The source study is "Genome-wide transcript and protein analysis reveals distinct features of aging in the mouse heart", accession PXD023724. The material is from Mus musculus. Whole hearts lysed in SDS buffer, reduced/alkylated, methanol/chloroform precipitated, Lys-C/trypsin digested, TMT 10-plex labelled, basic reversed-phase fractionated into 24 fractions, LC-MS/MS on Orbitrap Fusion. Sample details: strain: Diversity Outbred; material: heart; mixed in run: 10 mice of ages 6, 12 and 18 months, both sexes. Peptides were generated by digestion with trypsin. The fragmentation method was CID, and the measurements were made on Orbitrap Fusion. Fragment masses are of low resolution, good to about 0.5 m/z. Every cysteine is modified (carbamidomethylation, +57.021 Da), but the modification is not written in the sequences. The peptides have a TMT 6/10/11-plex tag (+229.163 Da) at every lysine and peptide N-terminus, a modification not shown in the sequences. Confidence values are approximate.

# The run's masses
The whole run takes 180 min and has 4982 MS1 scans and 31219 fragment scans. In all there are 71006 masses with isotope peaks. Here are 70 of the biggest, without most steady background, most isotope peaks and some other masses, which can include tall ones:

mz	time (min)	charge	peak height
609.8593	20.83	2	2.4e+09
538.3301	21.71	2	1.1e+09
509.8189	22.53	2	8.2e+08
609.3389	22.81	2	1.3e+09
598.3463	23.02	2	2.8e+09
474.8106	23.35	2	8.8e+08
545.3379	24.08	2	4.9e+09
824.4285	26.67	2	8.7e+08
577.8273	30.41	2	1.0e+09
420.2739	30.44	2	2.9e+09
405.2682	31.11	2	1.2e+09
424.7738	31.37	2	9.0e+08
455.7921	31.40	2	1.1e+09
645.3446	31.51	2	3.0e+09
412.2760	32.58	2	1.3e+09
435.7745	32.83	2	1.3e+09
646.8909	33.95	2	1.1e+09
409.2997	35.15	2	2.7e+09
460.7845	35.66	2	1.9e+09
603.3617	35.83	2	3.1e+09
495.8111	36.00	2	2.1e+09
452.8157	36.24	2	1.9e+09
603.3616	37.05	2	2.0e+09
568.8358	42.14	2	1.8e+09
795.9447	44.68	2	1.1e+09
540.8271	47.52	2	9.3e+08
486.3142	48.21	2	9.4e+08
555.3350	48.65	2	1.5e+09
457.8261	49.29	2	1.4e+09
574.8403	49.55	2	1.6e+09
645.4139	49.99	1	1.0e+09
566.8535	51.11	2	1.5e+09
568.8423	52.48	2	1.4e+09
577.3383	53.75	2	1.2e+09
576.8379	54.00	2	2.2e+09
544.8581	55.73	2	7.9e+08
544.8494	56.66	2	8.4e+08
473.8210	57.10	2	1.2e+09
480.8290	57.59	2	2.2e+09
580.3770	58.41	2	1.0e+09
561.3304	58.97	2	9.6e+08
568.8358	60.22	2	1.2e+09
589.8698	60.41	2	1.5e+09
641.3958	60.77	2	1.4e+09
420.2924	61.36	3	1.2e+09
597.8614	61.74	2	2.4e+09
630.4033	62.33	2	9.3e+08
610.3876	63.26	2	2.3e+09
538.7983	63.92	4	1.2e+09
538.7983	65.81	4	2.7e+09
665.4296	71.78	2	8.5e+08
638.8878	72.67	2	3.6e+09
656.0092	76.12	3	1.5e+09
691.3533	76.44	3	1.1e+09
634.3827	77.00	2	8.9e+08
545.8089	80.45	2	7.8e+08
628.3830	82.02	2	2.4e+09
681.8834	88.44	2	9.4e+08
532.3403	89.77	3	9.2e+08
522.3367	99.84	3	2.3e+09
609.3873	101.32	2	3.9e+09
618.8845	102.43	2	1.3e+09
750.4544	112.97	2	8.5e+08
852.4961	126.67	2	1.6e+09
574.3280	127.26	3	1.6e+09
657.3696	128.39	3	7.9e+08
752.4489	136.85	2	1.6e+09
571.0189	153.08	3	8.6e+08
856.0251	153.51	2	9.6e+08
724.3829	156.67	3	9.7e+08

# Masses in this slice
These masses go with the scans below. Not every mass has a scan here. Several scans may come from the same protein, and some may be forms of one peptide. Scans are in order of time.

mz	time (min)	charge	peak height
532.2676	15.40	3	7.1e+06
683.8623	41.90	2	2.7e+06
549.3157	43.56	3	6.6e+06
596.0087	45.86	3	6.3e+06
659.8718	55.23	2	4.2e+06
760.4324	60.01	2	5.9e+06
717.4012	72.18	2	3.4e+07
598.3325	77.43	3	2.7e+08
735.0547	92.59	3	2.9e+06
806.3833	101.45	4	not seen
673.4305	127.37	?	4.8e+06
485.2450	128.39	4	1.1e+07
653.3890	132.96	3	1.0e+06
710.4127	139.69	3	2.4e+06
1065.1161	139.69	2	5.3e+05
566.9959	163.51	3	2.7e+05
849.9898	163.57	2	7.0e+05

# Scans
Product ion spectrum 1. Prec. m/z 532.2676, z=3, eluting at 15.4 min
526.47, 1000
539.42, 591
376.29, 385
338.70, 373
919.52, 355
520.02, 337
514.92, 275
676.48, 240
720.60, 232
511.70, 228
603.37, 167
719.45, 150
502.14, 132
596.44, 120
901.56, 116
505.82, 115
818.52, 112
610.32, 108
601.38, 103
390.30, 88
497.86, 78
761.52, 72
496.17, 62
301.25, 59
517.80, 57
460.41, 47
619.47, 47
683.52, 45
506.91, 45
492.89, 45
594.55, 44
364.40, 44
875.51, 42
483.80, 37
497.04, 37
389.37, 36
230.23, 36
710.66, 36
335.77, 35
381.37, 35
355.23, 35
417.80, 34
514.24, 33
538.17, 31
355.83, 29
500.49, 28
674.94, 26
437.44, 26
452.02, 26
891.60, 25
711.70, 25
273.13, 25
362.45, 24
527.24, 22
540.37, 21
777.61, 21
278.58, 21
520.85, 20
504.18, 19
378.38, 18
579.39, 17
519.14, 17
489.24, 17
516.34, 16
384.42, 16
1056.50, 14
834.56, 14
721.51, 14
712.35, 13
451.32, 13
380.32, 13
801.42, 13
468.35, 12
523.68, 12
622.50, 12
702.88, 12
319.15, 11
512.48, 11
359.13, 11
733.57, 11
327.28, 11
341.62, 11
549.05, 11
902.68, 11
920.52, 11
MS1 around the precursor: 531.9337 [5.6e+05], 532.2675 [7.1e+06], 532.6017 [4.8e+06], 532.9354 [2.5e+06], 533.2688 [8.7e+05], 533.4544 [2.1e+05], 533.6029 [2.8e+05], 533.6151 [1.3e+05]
Leading candidate: CPNCGTHYK (99%)
Protein: Cytochrome c oxidase subunit 5B, mitochondrial (Cox5b, P19536)
Peak annotations: precursor-H2O+++ = 526.47 | y2 = 539.42 | y1 = 376.29 | y3++ = 338.70 | b6 = 919.52 | b7-H2O++ = 520.02 | y3 = 676.48 | y8++ = 603.37 | b6-H2O = 901.56 | b5 = 818.52 | b8++ = 610.32 | b3 = 601.38 | b1 = 390.30 | y6++ = 497.86 | b4 = 761.52 | b6++ = 460.41 | y4++ = 389.37 | y5++ = 417.80 | y2 isotope = 540.37 | y4 = 777.61 | b7 = 1056.50 | y5 = 834.56 | b6-H2O isotope = 902.68 | b6 isotope = 920.52

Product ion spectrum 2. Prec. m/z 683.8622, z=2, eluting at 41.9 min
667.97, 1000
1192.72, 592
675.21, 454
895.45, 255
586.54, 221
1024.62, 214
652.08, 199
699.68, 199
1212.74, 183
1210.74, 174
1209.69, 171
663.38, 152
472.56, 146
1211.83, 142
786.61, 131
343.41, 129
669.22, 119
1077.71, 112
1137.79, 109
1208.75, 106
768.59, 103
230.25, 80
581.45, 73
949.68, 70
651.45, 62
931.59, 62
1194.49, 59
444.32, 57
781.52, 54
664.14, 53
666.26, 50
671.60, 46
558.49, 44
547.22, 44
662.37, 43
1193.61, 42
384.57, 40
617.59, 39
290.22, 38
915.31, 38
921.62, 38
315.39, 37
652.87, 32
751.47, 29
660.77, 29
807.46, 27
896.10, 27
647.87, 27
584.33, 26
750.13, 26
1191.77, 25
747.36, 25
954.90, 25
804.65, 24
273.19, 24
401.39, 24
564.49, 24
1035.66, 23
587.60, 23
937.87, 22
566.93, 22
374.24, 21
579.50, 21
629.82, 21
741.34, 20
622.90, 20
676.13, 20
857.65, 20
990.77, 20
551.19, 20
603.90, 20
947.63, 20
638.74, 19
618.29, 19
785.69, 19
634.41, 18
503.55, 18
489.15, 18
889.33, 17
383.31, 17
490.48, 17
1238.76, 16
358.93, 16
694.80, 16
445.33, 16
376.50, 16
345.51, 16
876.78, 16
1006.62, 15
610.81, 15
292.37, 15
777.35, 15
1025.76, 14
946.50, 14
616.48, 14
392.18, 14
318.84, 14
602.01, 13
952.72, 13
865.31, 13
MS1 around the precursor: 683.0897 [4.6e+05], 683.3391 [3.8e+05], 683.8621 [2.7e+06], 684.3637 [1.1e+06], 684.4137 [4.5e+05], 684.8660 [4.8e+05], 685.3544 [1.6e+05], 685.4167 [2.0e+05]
Leading candidate: IENISYQDR (99%)
Protein: Neural cell adhesion molecule L1-like protein (Chl1, P70232)
Peak annotations: b8 = 1192.72 | precursor-H2O++ = 675.21 | y7 = 895.45 | b3 = 586.54 | y8 = 1024.62 | b4 = 699.68 | b2 = 472.56 | b5 = 786.61 | b1 = 343.41 | b7 = 1077.71 | b5-H2O = 768.59 | y4 = 581.45 | b6 = 949.68 | y5-NH3 = 651.45 | b6-H2O = 931.59 | y6 = 781.52 | a4 = 671.60 | a3 = 558.49 | b8 isotope = 1193.61 | y2 = 290.22 | a6 = 921.62 | a1 = 315.39 | y2-NH3 = 273.19 | y3-NH3 = 401.39 | b3 isotope = 587.60 | y8 isotope = 1025.76

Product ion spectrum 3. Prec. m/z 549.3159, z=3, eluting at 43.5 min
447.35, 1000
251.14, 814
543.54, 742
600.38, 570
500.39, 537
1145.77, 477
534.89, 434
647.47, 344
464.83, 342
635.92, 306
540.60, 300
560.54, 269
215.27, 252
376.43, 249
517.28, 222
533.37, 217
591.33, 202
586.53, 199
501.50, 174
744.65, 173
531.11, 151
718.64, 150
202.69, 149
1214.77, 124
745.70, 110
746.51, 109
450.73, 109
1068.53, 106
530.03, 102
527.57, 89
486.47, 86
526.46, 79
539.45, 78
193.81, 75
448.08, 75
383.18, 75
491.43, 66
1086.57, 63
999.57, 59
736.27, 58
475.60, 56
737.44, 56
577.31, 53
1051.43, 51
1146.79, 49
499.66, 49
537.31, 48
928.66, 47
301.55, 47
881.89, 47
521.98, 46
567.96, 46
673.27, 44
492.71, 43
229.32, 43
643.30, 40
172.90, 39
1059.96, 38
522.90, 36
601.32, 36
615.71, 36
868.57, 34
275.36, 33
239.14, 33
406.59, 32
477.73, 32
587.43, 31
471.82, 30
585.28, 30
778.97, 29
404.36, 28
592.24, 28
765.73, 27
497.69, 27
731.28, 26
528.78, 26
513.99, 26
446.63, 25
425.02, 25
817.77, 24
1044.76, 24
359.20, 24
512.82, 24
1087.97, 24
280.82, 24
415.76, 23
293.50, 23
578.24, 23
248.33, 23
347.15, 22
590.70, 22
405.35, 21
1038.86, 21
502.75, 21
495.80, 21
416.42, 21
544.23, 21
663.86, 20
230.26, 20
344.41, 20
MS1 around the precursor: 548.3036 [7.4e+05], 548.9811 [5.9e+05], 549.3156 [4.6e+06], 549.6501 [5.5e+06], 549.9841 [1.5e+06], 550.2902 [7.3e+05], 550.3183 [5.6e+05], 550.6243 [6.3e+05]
Leading candidate: RN[+0.9840]TYYASIAK (99%)
Protein: Medium-chain specific acyl-CoA dehydrogenase, mitochondrial (Acadm, P45952)
Peak annotations: y2 = 447.35 | b2++ = 251.14 | precursor-H2O+++ = 543.54 | b8++ = 600.38 | b6++ = 500.39 | y8 = 1145.77 | b7-H2O++ = 534.89 | y4 = 647.47 | b5++ = 464.83 | b9++ = 635.92 | y3 = 560.54 | y1 = 376.43 | y5 = 718.64 | b7 = 1086.57 | b6 = 999.57 | y8 isotope = 1146.79 | b5 = 928.66 | y7 = 1044.76

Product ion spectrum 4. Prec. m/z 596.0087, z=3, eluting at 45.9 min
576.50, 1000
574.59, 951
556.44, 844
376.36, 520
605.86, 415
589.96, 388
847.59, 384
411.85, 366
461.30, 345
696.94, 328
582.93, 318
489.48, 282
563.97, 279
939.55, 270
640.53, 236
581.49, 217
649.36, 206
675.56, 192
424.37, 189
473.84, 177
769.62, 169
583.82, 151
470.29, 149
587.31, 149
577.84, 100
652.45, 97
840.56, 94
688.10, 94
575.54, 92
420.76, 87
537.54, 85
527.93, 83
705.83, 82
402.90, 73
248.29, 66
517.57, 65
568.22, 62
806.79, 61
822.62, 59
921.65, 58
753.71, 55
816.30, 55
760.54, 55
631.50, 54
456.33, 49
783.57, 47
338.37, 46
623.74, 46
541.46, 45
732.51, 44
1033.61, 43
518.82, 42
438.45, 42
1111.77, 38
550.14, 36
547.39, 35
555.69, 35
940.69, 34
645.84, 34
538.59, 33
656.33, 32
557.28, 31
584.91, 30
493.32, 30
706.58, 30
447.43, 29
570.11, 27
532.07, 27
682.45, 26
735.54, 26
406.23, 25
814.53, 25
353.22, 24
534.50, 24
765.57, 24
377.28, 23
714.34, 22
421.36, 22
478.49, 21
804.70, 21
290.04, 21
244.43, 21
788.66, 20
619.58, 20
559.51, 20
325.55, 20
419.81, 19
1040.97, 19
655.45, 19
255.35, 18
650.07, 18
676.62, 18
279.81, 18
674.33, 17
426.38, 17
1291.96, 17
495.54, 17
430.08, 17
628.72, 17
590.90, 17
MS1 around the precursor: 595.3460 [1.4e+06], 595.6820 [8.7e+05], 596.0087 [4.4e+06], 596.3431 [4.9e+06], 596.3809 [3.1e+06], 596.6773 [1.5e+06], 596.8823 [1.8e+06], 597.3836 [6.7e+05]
Leading candidate: HAVDTSVN[+0.9840]GVSIK (99%)
Protein: Inter-alpha-trypsin inhibitor heavy chain H1 (Itih1, Q61702)
Peak annotations: y3 = 576.50 | b9++ = 556.44 | y1 = 376.36 | b10++ = 605.86 | precursor-H2O+++ = 589.96 | y6 = 847.59 | b6-H2O++ = 411.85 | b7-H2O++ = 461.30 | b12-H2O++ = 696.94 | y2 = 489.48 | b7 = 939.55 | b11-H2O++ = 640.53 | b11++ = 649.36 | y4 = 675.56 | y6++ = 424.37 | y7++ = 473.84 | b7++ = 470.29 | b4 = 652.45 | b6 = 840.56 | b6++ = 420.76 | b3 = 537.54 | b8++ = 527.93 | b12++ = 705.83 | y8++ = 517.57 | y5 = 732.51 | y8 = 1033.61 | b2 = 438.45 | b9 = 1111.77 | b7 isotope = 940.69 | b3 isotope = 538.59 | b5-H2O = 735.54 | y4 isotope = 676.62

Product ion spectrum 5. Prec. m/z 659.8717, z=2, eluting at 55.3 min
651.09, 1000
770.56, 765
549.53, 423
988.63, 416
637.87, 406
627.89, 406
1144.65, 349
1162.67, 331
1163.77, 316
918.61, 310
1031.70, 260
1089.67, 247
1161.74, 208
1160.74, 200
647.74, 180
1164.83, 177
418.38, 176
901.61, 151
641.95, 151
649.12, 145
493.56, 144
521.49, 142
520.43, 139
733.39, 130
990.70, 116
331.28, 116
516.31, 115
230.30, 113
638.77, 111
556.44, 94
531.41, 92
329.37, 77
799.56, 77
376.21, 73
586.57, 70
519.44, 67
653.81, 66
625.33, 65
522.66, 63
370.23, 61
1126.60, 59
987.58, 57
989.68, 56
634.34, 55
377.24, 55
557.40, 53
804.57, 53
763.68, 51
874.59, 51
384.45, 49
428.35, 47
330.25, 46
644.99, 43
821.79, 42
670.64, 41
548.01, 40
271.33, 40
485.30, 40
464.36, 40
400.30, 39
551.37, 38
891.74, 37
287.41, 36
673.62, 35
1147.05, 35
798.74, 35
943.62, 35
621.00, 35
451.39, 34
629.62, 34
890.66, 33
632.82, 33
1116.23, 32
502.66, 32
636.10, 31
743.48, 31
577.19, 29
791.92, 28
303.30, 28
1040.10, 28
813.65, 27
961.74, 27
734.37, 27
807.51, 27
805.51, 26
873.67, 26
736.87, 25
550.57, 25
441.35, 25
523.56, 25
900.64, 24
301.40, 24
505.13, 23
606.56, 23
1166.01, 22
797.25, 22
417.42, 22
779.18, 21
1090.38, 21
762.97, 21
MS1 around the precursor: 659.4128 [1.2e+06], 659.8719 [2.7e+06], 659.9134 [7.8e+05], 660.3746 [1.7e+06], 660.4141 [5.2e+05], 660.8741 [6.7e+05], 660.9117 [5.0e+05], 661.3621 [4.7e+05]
Leading candidate: TSMPSANIIR (99%)
Protein: Bone morphogenetic protein 10 (Bmp10, Q9R229)
Peak annotations: precursor-H2O++ = 651.09 | y7 = 770.56 | b3 = 549.53 | y9 = 988.63 | b9 = 1144.65 | b7 = 918.61 | b8 = 1031.70 | b2 = 418.38 | y8 = 901.61 | a3 = 521.49 | b5 = 733.39 | b1 = 331.28 | b3-H2O = 531.41 | y5 = 586.57 | y9 isotope = 989.68 | b6 = 804.57 | y2-NH3 = 271.33 | b2-H2O = 400.30 | a1 = 303.30 | b5 isotope = 734.37 | b6 isotope = 805.51 | b3 isotope = 550.57 | b7-H2O = 900.64

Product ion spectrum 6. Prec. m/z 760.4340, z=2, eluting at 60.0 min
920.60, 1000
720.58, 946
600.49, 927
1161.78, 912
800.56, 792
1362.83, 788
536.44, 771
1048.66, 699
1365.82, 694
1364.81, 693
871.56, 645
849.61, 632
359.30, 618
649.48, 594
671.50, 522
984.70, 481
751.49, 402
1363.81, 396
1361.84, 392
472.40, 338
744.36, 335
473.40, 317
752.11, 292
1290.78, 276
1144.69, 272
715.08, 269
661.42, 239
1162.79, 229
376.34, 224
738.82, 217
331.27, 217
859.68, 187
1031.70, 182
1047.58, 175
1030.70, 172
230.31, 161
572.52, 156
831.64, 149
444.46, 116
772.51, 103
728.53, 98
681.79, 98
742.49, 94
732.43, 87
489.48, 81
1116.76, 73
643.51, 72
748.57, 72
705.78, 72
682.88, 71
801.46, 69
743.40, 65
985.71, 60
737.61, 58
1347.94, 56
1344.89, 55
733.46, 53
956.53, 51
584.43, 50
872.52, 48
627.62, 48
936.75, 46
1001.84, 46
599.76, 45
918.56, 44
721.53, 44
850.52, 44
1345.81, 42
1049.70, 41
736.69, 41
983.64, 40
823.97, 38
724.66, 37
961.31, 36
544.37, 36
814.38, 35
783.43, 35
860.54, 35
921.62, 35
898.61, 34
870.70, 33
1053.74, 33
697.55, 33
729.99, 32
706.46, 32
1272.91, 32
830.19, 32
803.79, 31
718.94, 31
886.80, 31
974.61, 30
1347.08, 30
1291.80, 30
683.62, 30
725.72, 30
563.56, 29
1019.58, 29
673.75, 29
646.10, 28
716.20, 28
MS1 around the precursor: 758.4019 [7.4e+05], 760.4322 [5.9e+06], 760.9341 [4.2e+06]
Leading candidate: ELQAEALCK (99%)
Protein: BAG family molecular chaperone regulator 1 (Bag1, Q60739)
Peak annotations: y6 = 920.60 | y4 = 720.58 | b3 = 600.49 | y8 = 1161.78 | b5 = 800.56 | y2 = 536.44 | y7 = 1048.66 | b6 = 871.56 | y5 = 849.61 | b1 = 359.30 | y3 = 649.48 | b4 = 671.50 | b7 = 984.70 | precursor-H2O++ = 751.49 | b2 = 472.40 | b8 = 1144.69 | y8 isotope = 1162.79 | y1 = 376.34 | a1 = 331.27 | y7-NH3 = 1031.70 | y7-H2O = 1030.70 | a3 = 572.52 | y5-H2O = 831.64 | a2 = 444.46 | a5 = 772.51 | a4 = 643.51 | b5 isotope = 801.46 | b7 isotope = 985.71 | b6 isotope = 872.52 | y4 isotope = 721.53 | y5 isotope = 850.52 | y7 isotope = 1049.70 | b5-NH3 = 783.43 | y6 isotope = 921.62

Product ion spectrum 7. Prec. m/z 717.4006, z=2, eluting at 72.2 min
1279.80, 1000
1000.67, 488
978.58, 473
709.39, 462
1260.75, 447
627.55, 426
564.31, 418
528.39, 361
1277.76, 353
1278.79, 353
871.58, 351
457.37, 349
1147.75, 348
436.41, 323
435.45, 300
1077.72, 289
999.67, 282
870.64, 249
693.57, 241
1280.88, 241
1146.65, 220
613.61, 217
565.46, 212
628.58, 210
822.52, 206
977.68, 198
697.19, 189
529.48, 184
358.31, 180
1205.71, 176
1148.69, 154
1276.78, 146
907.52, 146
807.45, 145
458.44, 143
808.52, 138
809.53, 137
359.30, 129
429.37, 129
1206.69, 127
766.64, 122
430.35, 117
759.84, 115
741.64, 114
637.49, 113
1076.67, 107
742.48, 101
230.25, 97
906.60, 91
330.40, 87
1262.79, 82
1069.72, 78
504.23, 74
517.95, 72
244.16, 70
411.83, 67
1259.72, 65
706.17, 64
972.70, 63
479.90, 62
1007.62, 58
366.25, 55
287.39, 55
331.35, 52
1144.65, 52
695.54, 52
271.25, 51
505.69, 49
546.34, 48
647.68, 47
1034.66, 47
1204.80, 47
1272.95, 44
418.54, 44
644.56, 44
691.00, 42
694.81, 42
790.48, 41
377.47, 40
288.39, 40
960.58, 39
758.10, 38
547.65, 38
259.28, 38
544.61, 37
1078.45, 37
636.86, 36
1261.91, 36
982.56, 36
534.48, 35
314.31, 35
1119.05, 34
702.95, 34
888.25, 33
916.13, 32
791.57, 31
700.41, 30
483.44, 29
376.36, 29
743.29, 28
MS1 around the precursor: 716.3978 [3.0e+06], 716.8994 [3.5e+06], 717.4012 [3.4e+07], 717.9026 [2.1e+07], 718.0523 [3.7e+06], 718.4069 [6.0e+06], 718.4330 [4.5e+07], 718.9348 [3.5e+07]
Leading candidate: GAVAVNEEFLR (99%)
Protein: Desmoglein-2 (Dsg2, O55111)
Peak annotations: b5 = 627.55 | y4 = 564.31 | b4 = 528.39 | b3 = 457.37 | y10 = 1147.75 | y3 = 435.45 | b8 = 999.67 | b7 = 870.64 | y5 = 693.57 | b9 = 1146.65 | b5 isotope = 628.58 | y8 = 977.68 | b2 = 358.31 | y10 isotope = 1148.69 | y6 = 807.45 | b3 isotope = 458.44 | a3 = 429.37 | b6 = 741.64 | y9 = 1076.67 | y7 = 906.60 | a2 = 330.40 | b10 = 1259.72 | b1 = 287.39 | y2-NH3 = 271.25 | y4-H2O = 546.34 | y6-NH3 = 790.48 | y8-NH3 = 960.58 | a1 = 259.28 | b8-NH3 = 982.56

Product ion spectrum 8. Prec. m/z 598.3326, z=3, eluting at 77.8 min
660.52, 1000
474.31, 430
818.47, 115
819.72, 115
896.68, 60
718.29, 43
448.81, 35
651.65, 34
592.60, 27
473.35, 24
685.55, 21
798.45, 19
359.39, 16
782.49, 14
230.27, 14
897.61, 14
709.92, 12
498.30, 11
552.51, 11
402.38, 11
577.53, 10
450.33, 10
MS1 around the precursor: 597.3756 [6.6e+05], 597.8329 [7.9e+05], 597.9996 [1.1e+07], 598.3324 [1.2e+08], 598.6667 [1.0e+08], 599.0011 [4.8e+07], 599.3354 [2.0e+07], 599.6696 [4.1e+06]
Leading candidate: unidentified

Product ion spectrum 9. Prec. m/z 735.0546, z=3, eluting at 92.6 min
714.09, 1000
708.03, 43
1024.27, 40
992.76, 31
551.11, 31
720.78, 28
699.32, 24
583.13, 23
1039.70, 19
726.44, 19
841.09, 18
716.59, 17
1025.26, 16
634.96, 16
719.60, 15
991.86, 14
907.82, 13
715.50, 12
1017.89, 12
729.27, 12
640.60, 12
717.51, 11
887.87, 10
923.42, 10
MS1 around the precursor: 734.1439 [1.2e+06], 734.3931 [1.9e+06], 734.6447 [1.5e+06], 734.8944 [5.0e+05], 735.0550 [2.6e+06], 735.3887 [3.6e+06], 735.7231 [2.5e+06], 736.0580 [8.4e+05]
Leading candidate: EAFSLFDRTPTGEM[+15.9949]K (95%)
Protein: Myosin light chain 4 (Myl4, P09541)
Peak annotations: y10++ = 714.09 | y8++ = 583.13

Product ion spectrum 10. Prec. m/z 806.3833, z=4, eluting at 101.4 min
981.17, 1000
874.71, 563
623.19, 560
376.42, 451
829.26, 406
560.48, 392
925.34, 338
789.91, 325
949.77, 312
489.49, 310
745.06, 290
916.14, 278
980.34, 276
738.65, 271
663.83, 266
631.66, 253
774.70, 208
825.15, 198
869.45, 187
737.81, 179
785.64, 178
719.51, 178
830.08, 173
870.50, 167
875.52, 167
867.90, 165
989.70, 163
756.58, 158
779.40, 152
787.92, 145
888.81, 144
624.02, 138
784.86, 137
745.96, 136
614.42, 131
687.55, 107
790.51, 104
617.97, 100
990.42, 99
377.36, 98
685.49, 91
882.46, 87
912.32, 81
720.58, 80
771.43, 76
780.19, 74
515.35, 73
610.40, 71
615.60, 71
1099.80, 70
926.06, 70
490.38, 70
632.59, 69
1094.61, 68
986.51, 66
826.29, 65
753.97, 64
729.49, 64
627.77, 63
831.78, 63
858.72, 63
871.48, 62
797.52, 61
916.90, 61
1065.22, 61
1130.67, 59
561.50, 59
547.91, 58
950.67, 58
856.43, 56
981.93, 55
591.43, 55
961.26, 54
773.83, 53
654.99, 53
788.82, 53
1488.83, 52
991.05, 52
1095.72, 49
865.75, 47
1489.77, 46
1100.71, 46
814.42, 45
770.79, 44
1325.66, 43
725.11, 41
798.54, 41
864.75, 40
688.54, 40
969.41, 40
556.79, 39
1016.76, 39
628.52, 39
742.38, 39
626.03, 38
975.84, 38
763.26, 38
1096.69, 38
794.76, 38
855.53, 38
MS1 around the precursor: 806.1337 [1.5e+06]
Leading candidate: MTEQPMM[+15.9949]CAYCVTEPSAGSDVAAIK with an M+1 precursor (50%); or MTEQPM[+15.9949]MCAYCVTEPSAGSDVAAIK with an M+1 precursor (40%); or M[+15.9949]TEQPMMCAYCVTEPSAGSDVAAIK with an M+1 precursor (5%)
Protein: Medium-chain specific acyl-CoA dehydrogenase, mitochondrial (Acadm, P45952)
Peak annotations under the best match: b12++ = 874.71 | y11++ = 623.19 | y1 = 376.42 | y3 = 560.48 | b13++ = 925.34 | y2 = 489.49 | b10++ = 745.06 | b13-H2O++ = 916.14 | y4 = 631.66 | b11++ = 825.15 | b4 = 719.51 | y15++ = 867.90 | y8 = 989.70 | y14++ = 787.92 | y12++ = 687.55 | y1 isotope = 377.36 | b4 isotope = 720.58 | y2 isotope = 490.38 | y4 isotope = 632.59 | b7 = 1094.61 | y3 isotope = 561.50 | b3 = 591.43 | b10 = 1488.83 | b7 isotope = 1095.72 | b10 isotope = 1489.77 | b9 = 1325.66

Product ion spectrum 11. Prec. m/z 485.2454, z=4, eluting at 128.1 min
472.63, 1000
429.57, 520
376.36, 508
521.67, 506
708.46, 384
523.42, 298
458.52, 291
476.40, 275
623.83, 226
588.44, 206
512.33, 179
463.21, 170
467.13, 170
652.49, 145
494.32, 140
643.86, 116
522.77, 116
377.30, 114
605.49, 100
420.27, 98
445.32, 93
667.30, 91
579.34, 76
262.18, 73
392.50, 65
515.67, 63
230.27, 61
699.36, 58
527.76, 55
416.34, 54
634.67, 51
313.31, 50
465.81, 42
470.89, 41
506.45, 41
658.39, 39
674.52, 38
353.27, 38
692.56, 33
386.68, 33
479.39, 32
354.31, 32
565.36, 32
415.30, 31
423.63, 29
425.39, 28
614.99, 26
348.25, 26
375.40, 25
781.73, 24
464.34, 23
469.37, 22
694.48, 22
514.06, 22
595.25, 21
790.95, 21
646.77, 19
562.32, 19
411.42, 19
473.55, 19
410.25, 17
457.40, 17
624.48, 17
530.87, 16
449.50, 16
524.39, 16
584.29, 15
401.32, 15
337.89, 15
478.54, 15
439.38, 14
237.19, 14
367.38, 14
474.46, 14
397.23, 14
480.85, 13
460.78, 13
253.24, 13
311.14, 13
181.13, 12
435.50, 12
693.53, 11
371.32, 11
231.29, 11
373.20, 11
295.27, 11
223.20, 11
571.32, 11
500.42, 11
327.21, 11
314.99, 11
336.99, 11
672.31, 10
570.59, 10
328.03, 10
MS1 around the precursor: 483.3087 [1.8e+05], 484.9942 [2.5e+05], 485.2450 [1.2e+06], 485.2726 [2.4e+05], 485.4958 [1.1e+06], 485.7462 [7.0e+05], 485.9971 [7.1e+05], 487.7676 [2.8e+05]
Leading candidate: unassigned

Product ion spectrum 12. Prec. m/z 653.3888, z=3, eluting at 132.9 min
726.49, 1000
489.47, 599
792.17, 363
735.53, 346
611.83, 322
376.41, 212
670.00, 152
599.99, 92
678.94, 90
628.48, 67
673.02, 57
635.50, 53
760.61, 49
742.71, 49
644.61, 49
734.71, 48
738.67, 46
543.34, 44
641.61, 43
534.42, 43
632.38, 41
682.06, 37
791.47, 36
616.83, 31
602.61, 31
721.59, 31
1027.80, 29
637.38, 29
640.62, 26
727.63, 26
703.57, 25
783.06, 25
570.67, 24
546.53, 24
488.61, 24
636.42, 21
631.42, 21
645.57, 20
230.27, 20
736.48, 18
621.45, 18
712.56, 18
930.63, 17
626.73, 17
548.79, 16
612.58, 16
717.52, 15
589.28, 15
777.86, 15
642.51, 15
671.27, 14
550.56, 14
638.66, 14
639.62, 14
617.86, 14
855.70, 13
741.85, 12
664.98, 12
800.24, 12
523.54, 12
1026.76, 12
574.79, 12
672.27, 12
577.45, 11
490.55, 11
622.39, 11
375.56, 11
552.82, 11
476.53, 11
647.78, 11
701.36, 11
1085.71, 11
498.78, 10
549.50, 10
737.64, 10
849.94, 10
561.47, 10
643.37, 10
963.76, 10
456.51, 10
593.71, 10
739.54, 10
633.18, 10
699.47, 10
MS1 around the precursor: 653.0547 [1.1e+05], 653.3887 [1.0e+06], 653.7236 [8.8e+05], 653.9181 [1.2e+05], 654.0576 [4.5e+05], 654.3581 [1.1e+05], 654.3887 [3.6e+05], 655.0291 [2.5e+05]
Leading candidate: unassigned

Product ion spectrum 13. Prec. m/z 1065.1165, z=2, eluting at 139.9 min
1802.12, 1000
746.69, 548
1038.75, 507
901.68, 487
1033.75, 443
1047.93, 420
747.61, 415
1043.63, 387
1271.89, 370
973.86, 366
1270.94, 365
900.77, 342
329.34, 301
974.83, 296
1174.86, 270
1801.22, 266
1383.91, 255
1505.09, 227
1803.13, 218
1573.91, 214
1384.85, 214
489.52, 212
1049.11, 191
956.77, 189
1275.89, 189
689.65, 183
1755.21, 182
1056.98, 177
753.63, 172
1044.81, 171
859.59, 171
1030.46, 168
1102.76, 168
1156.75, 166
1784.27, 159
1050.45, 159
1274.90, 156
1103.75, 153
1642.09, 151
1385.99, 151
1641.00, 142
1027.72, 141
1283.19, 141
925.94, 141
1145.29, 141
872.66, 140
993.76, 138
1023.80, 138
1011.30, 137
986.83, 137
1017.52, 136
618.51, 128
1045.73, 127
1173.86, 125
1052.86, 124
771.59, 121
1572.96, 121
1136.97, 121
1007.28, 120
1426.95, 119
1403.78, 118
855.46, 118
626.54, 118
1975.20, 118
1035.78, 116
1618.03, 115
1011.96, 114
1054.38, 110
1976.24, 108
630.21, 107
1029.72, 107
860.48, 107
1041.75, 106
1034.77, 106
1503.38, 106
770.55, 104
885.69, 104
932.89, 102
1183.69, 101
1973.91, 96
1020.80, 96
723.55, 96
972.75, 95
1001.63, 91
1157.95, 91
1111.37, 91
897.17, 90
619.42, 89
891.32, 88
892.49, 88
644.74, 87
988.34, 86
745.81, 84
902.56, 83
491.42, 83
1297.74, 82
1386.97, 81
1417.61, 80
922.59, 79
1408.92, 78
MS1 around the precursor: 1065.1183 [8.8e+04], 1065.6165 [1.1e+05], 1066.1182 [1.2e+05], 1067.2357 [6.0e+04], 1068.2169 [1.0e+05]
Leading candidate: VPSLTQTAENIGAELK (99%)
Protein: Proton-coupled zinc antiporter SLC30A9, mitochondrial (Slc30a9, B2RU82)
Peak annotations: y5 = 746.69 | y7 = 973.86 | b10 = 1270.94 | b1 = 329.34 | y15 = 1801.22 | b11 = 1383.91 | b11 isotope = 1384.85 | y2 = 489.52 | b7 = 956.77 | y4 = 689.65 | y8 = 1102.76 | b9 = 1156.75 | y10 = 1274.90 | b14 isotope = 1642.09 | b14 = 1641.00 | b8 = 1027.72 | y3 = 618.51 | y9 = 1173.86 | b4 = 626.54

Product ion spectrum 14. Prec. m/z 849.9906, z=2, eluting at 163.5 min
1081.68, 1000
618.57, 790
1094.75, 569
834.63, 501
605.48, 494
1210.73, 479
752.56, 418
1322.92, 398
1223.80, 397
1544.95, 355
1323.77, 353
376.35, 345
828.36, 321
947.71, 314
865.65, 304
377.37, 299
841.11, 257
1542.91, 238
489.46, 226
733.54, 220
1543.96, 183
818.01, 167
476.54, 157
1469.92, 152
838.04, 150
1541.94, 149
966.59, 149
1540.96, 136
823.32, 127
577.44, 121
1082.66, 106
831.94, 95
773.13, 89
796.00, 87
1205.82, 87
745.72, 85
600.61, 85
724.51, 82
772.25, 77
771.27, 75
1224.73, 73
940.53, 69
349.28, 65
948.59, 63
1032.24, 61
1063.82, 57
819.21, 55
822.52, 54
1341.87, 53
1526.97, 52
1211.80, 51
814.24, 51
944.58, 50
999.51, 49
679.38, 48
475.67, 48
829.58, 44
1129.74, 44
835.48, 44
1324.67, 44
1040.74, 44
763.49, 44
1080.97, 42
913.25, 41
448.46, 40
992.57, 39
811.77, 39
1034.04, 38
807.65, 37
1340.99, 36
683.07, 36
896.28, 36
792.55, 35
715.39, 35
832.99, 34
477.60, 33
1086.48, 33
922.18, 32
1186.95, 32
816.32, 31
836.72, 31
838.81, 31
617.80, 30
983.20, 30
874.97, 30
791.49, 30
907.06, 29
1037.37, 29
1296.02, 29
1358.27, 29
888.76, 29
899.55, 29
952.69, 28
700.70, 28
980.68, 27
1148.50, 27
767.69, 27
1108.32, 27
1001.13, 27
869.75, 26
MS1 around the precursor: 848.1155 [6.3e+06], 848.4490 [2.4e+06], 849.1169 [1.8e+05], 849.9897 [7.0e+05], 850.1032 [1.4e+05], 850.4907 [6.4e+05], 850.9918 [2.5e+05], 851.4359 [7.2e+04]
Leading candidate: FVEFLTDEIK (99%)
Protein: Complement component 1 Q subcomponent-binding protein, mitochondrial (C1qbp, O35658)
Peak annotations: b7 = 1081.68 | y3 = 618.57 | y7 = 1094.75 | y5 = 834.63 | b3 = 605.48 | b8 = 1210.73 | b4 = 752.56 | y9 = 1322.92 | y8 = 1223.80 | y1 = 376.35 | y6 = 947.71 | b5 = 865.65 | b1 = 377.37 | precursor-H2O++ = 841.11 | y2 = 489.46 | y4 = 733.54 | b2 = 476.54 | b6 = 966.59 | a3 = 577.44 | b7 isotope = 1082.66 | y8-H2O = 1205.82 | y3-H2O = 600.61 | a4 = 724.51 | y8 isotope = 1224.73 | a1 = 349.28 | b8 isotope = 1211.80 | y5 isotope = 835.48 | a2 = 448.46 | b2 isotope = 477.60

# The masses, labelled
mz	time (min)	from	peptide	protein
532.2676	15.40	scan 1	CPNCGTHYK	Cox5b
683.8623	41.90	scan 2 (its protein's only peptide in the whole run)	IENISYQDR	Chl1 (rests on one peptide)
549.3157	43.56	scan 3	RN[+0.9840]TYYASIAK	Acadm
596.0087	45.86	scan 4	HAVDTSVN[+0.9840]GVSIK	Itih1
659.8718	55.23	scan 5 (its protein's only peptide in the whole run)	TSMPSANIIR	Bmp10 (rests on one peptide)
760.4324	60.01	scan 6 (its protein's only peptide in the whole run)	ELQAEALCK	Bag1 (rests on one peptide)
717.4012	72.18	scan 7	GAVAVNEEFLR	Dsg2
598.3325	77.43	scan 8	unknown	-
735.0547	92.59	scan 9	EAFSLFDRTPTGEM[+15.9949]K	Myl4
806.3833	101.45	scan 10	MTEQPMM[+15.9949]CAYCVTEPSAGSDVAAIK with an M+1 precursor (site uncertain)	Acadm
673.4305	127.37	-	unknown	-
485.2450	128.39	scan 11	unknown	-
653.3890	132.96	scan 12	unknown	-
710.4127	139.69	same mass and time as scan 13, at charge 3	VPSLTQTAENIGAELK	Slc30a9
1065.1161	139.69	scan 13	VPSLTQTAENIGAELK	Slc30a9
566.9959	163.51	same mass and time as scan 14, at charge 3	FVEFLTDEIK	C1qbp
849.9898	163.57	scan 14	FVEFLTDEIK	C1qbp

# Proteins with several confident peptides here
- Scans 3 and 10: 2 peptides of Medium-chain specific acyl-CoA dehydrogenase, mitochondrial (Acadm, P45952). These scans cover residues 149-173 and 349-358 of its 421 residues.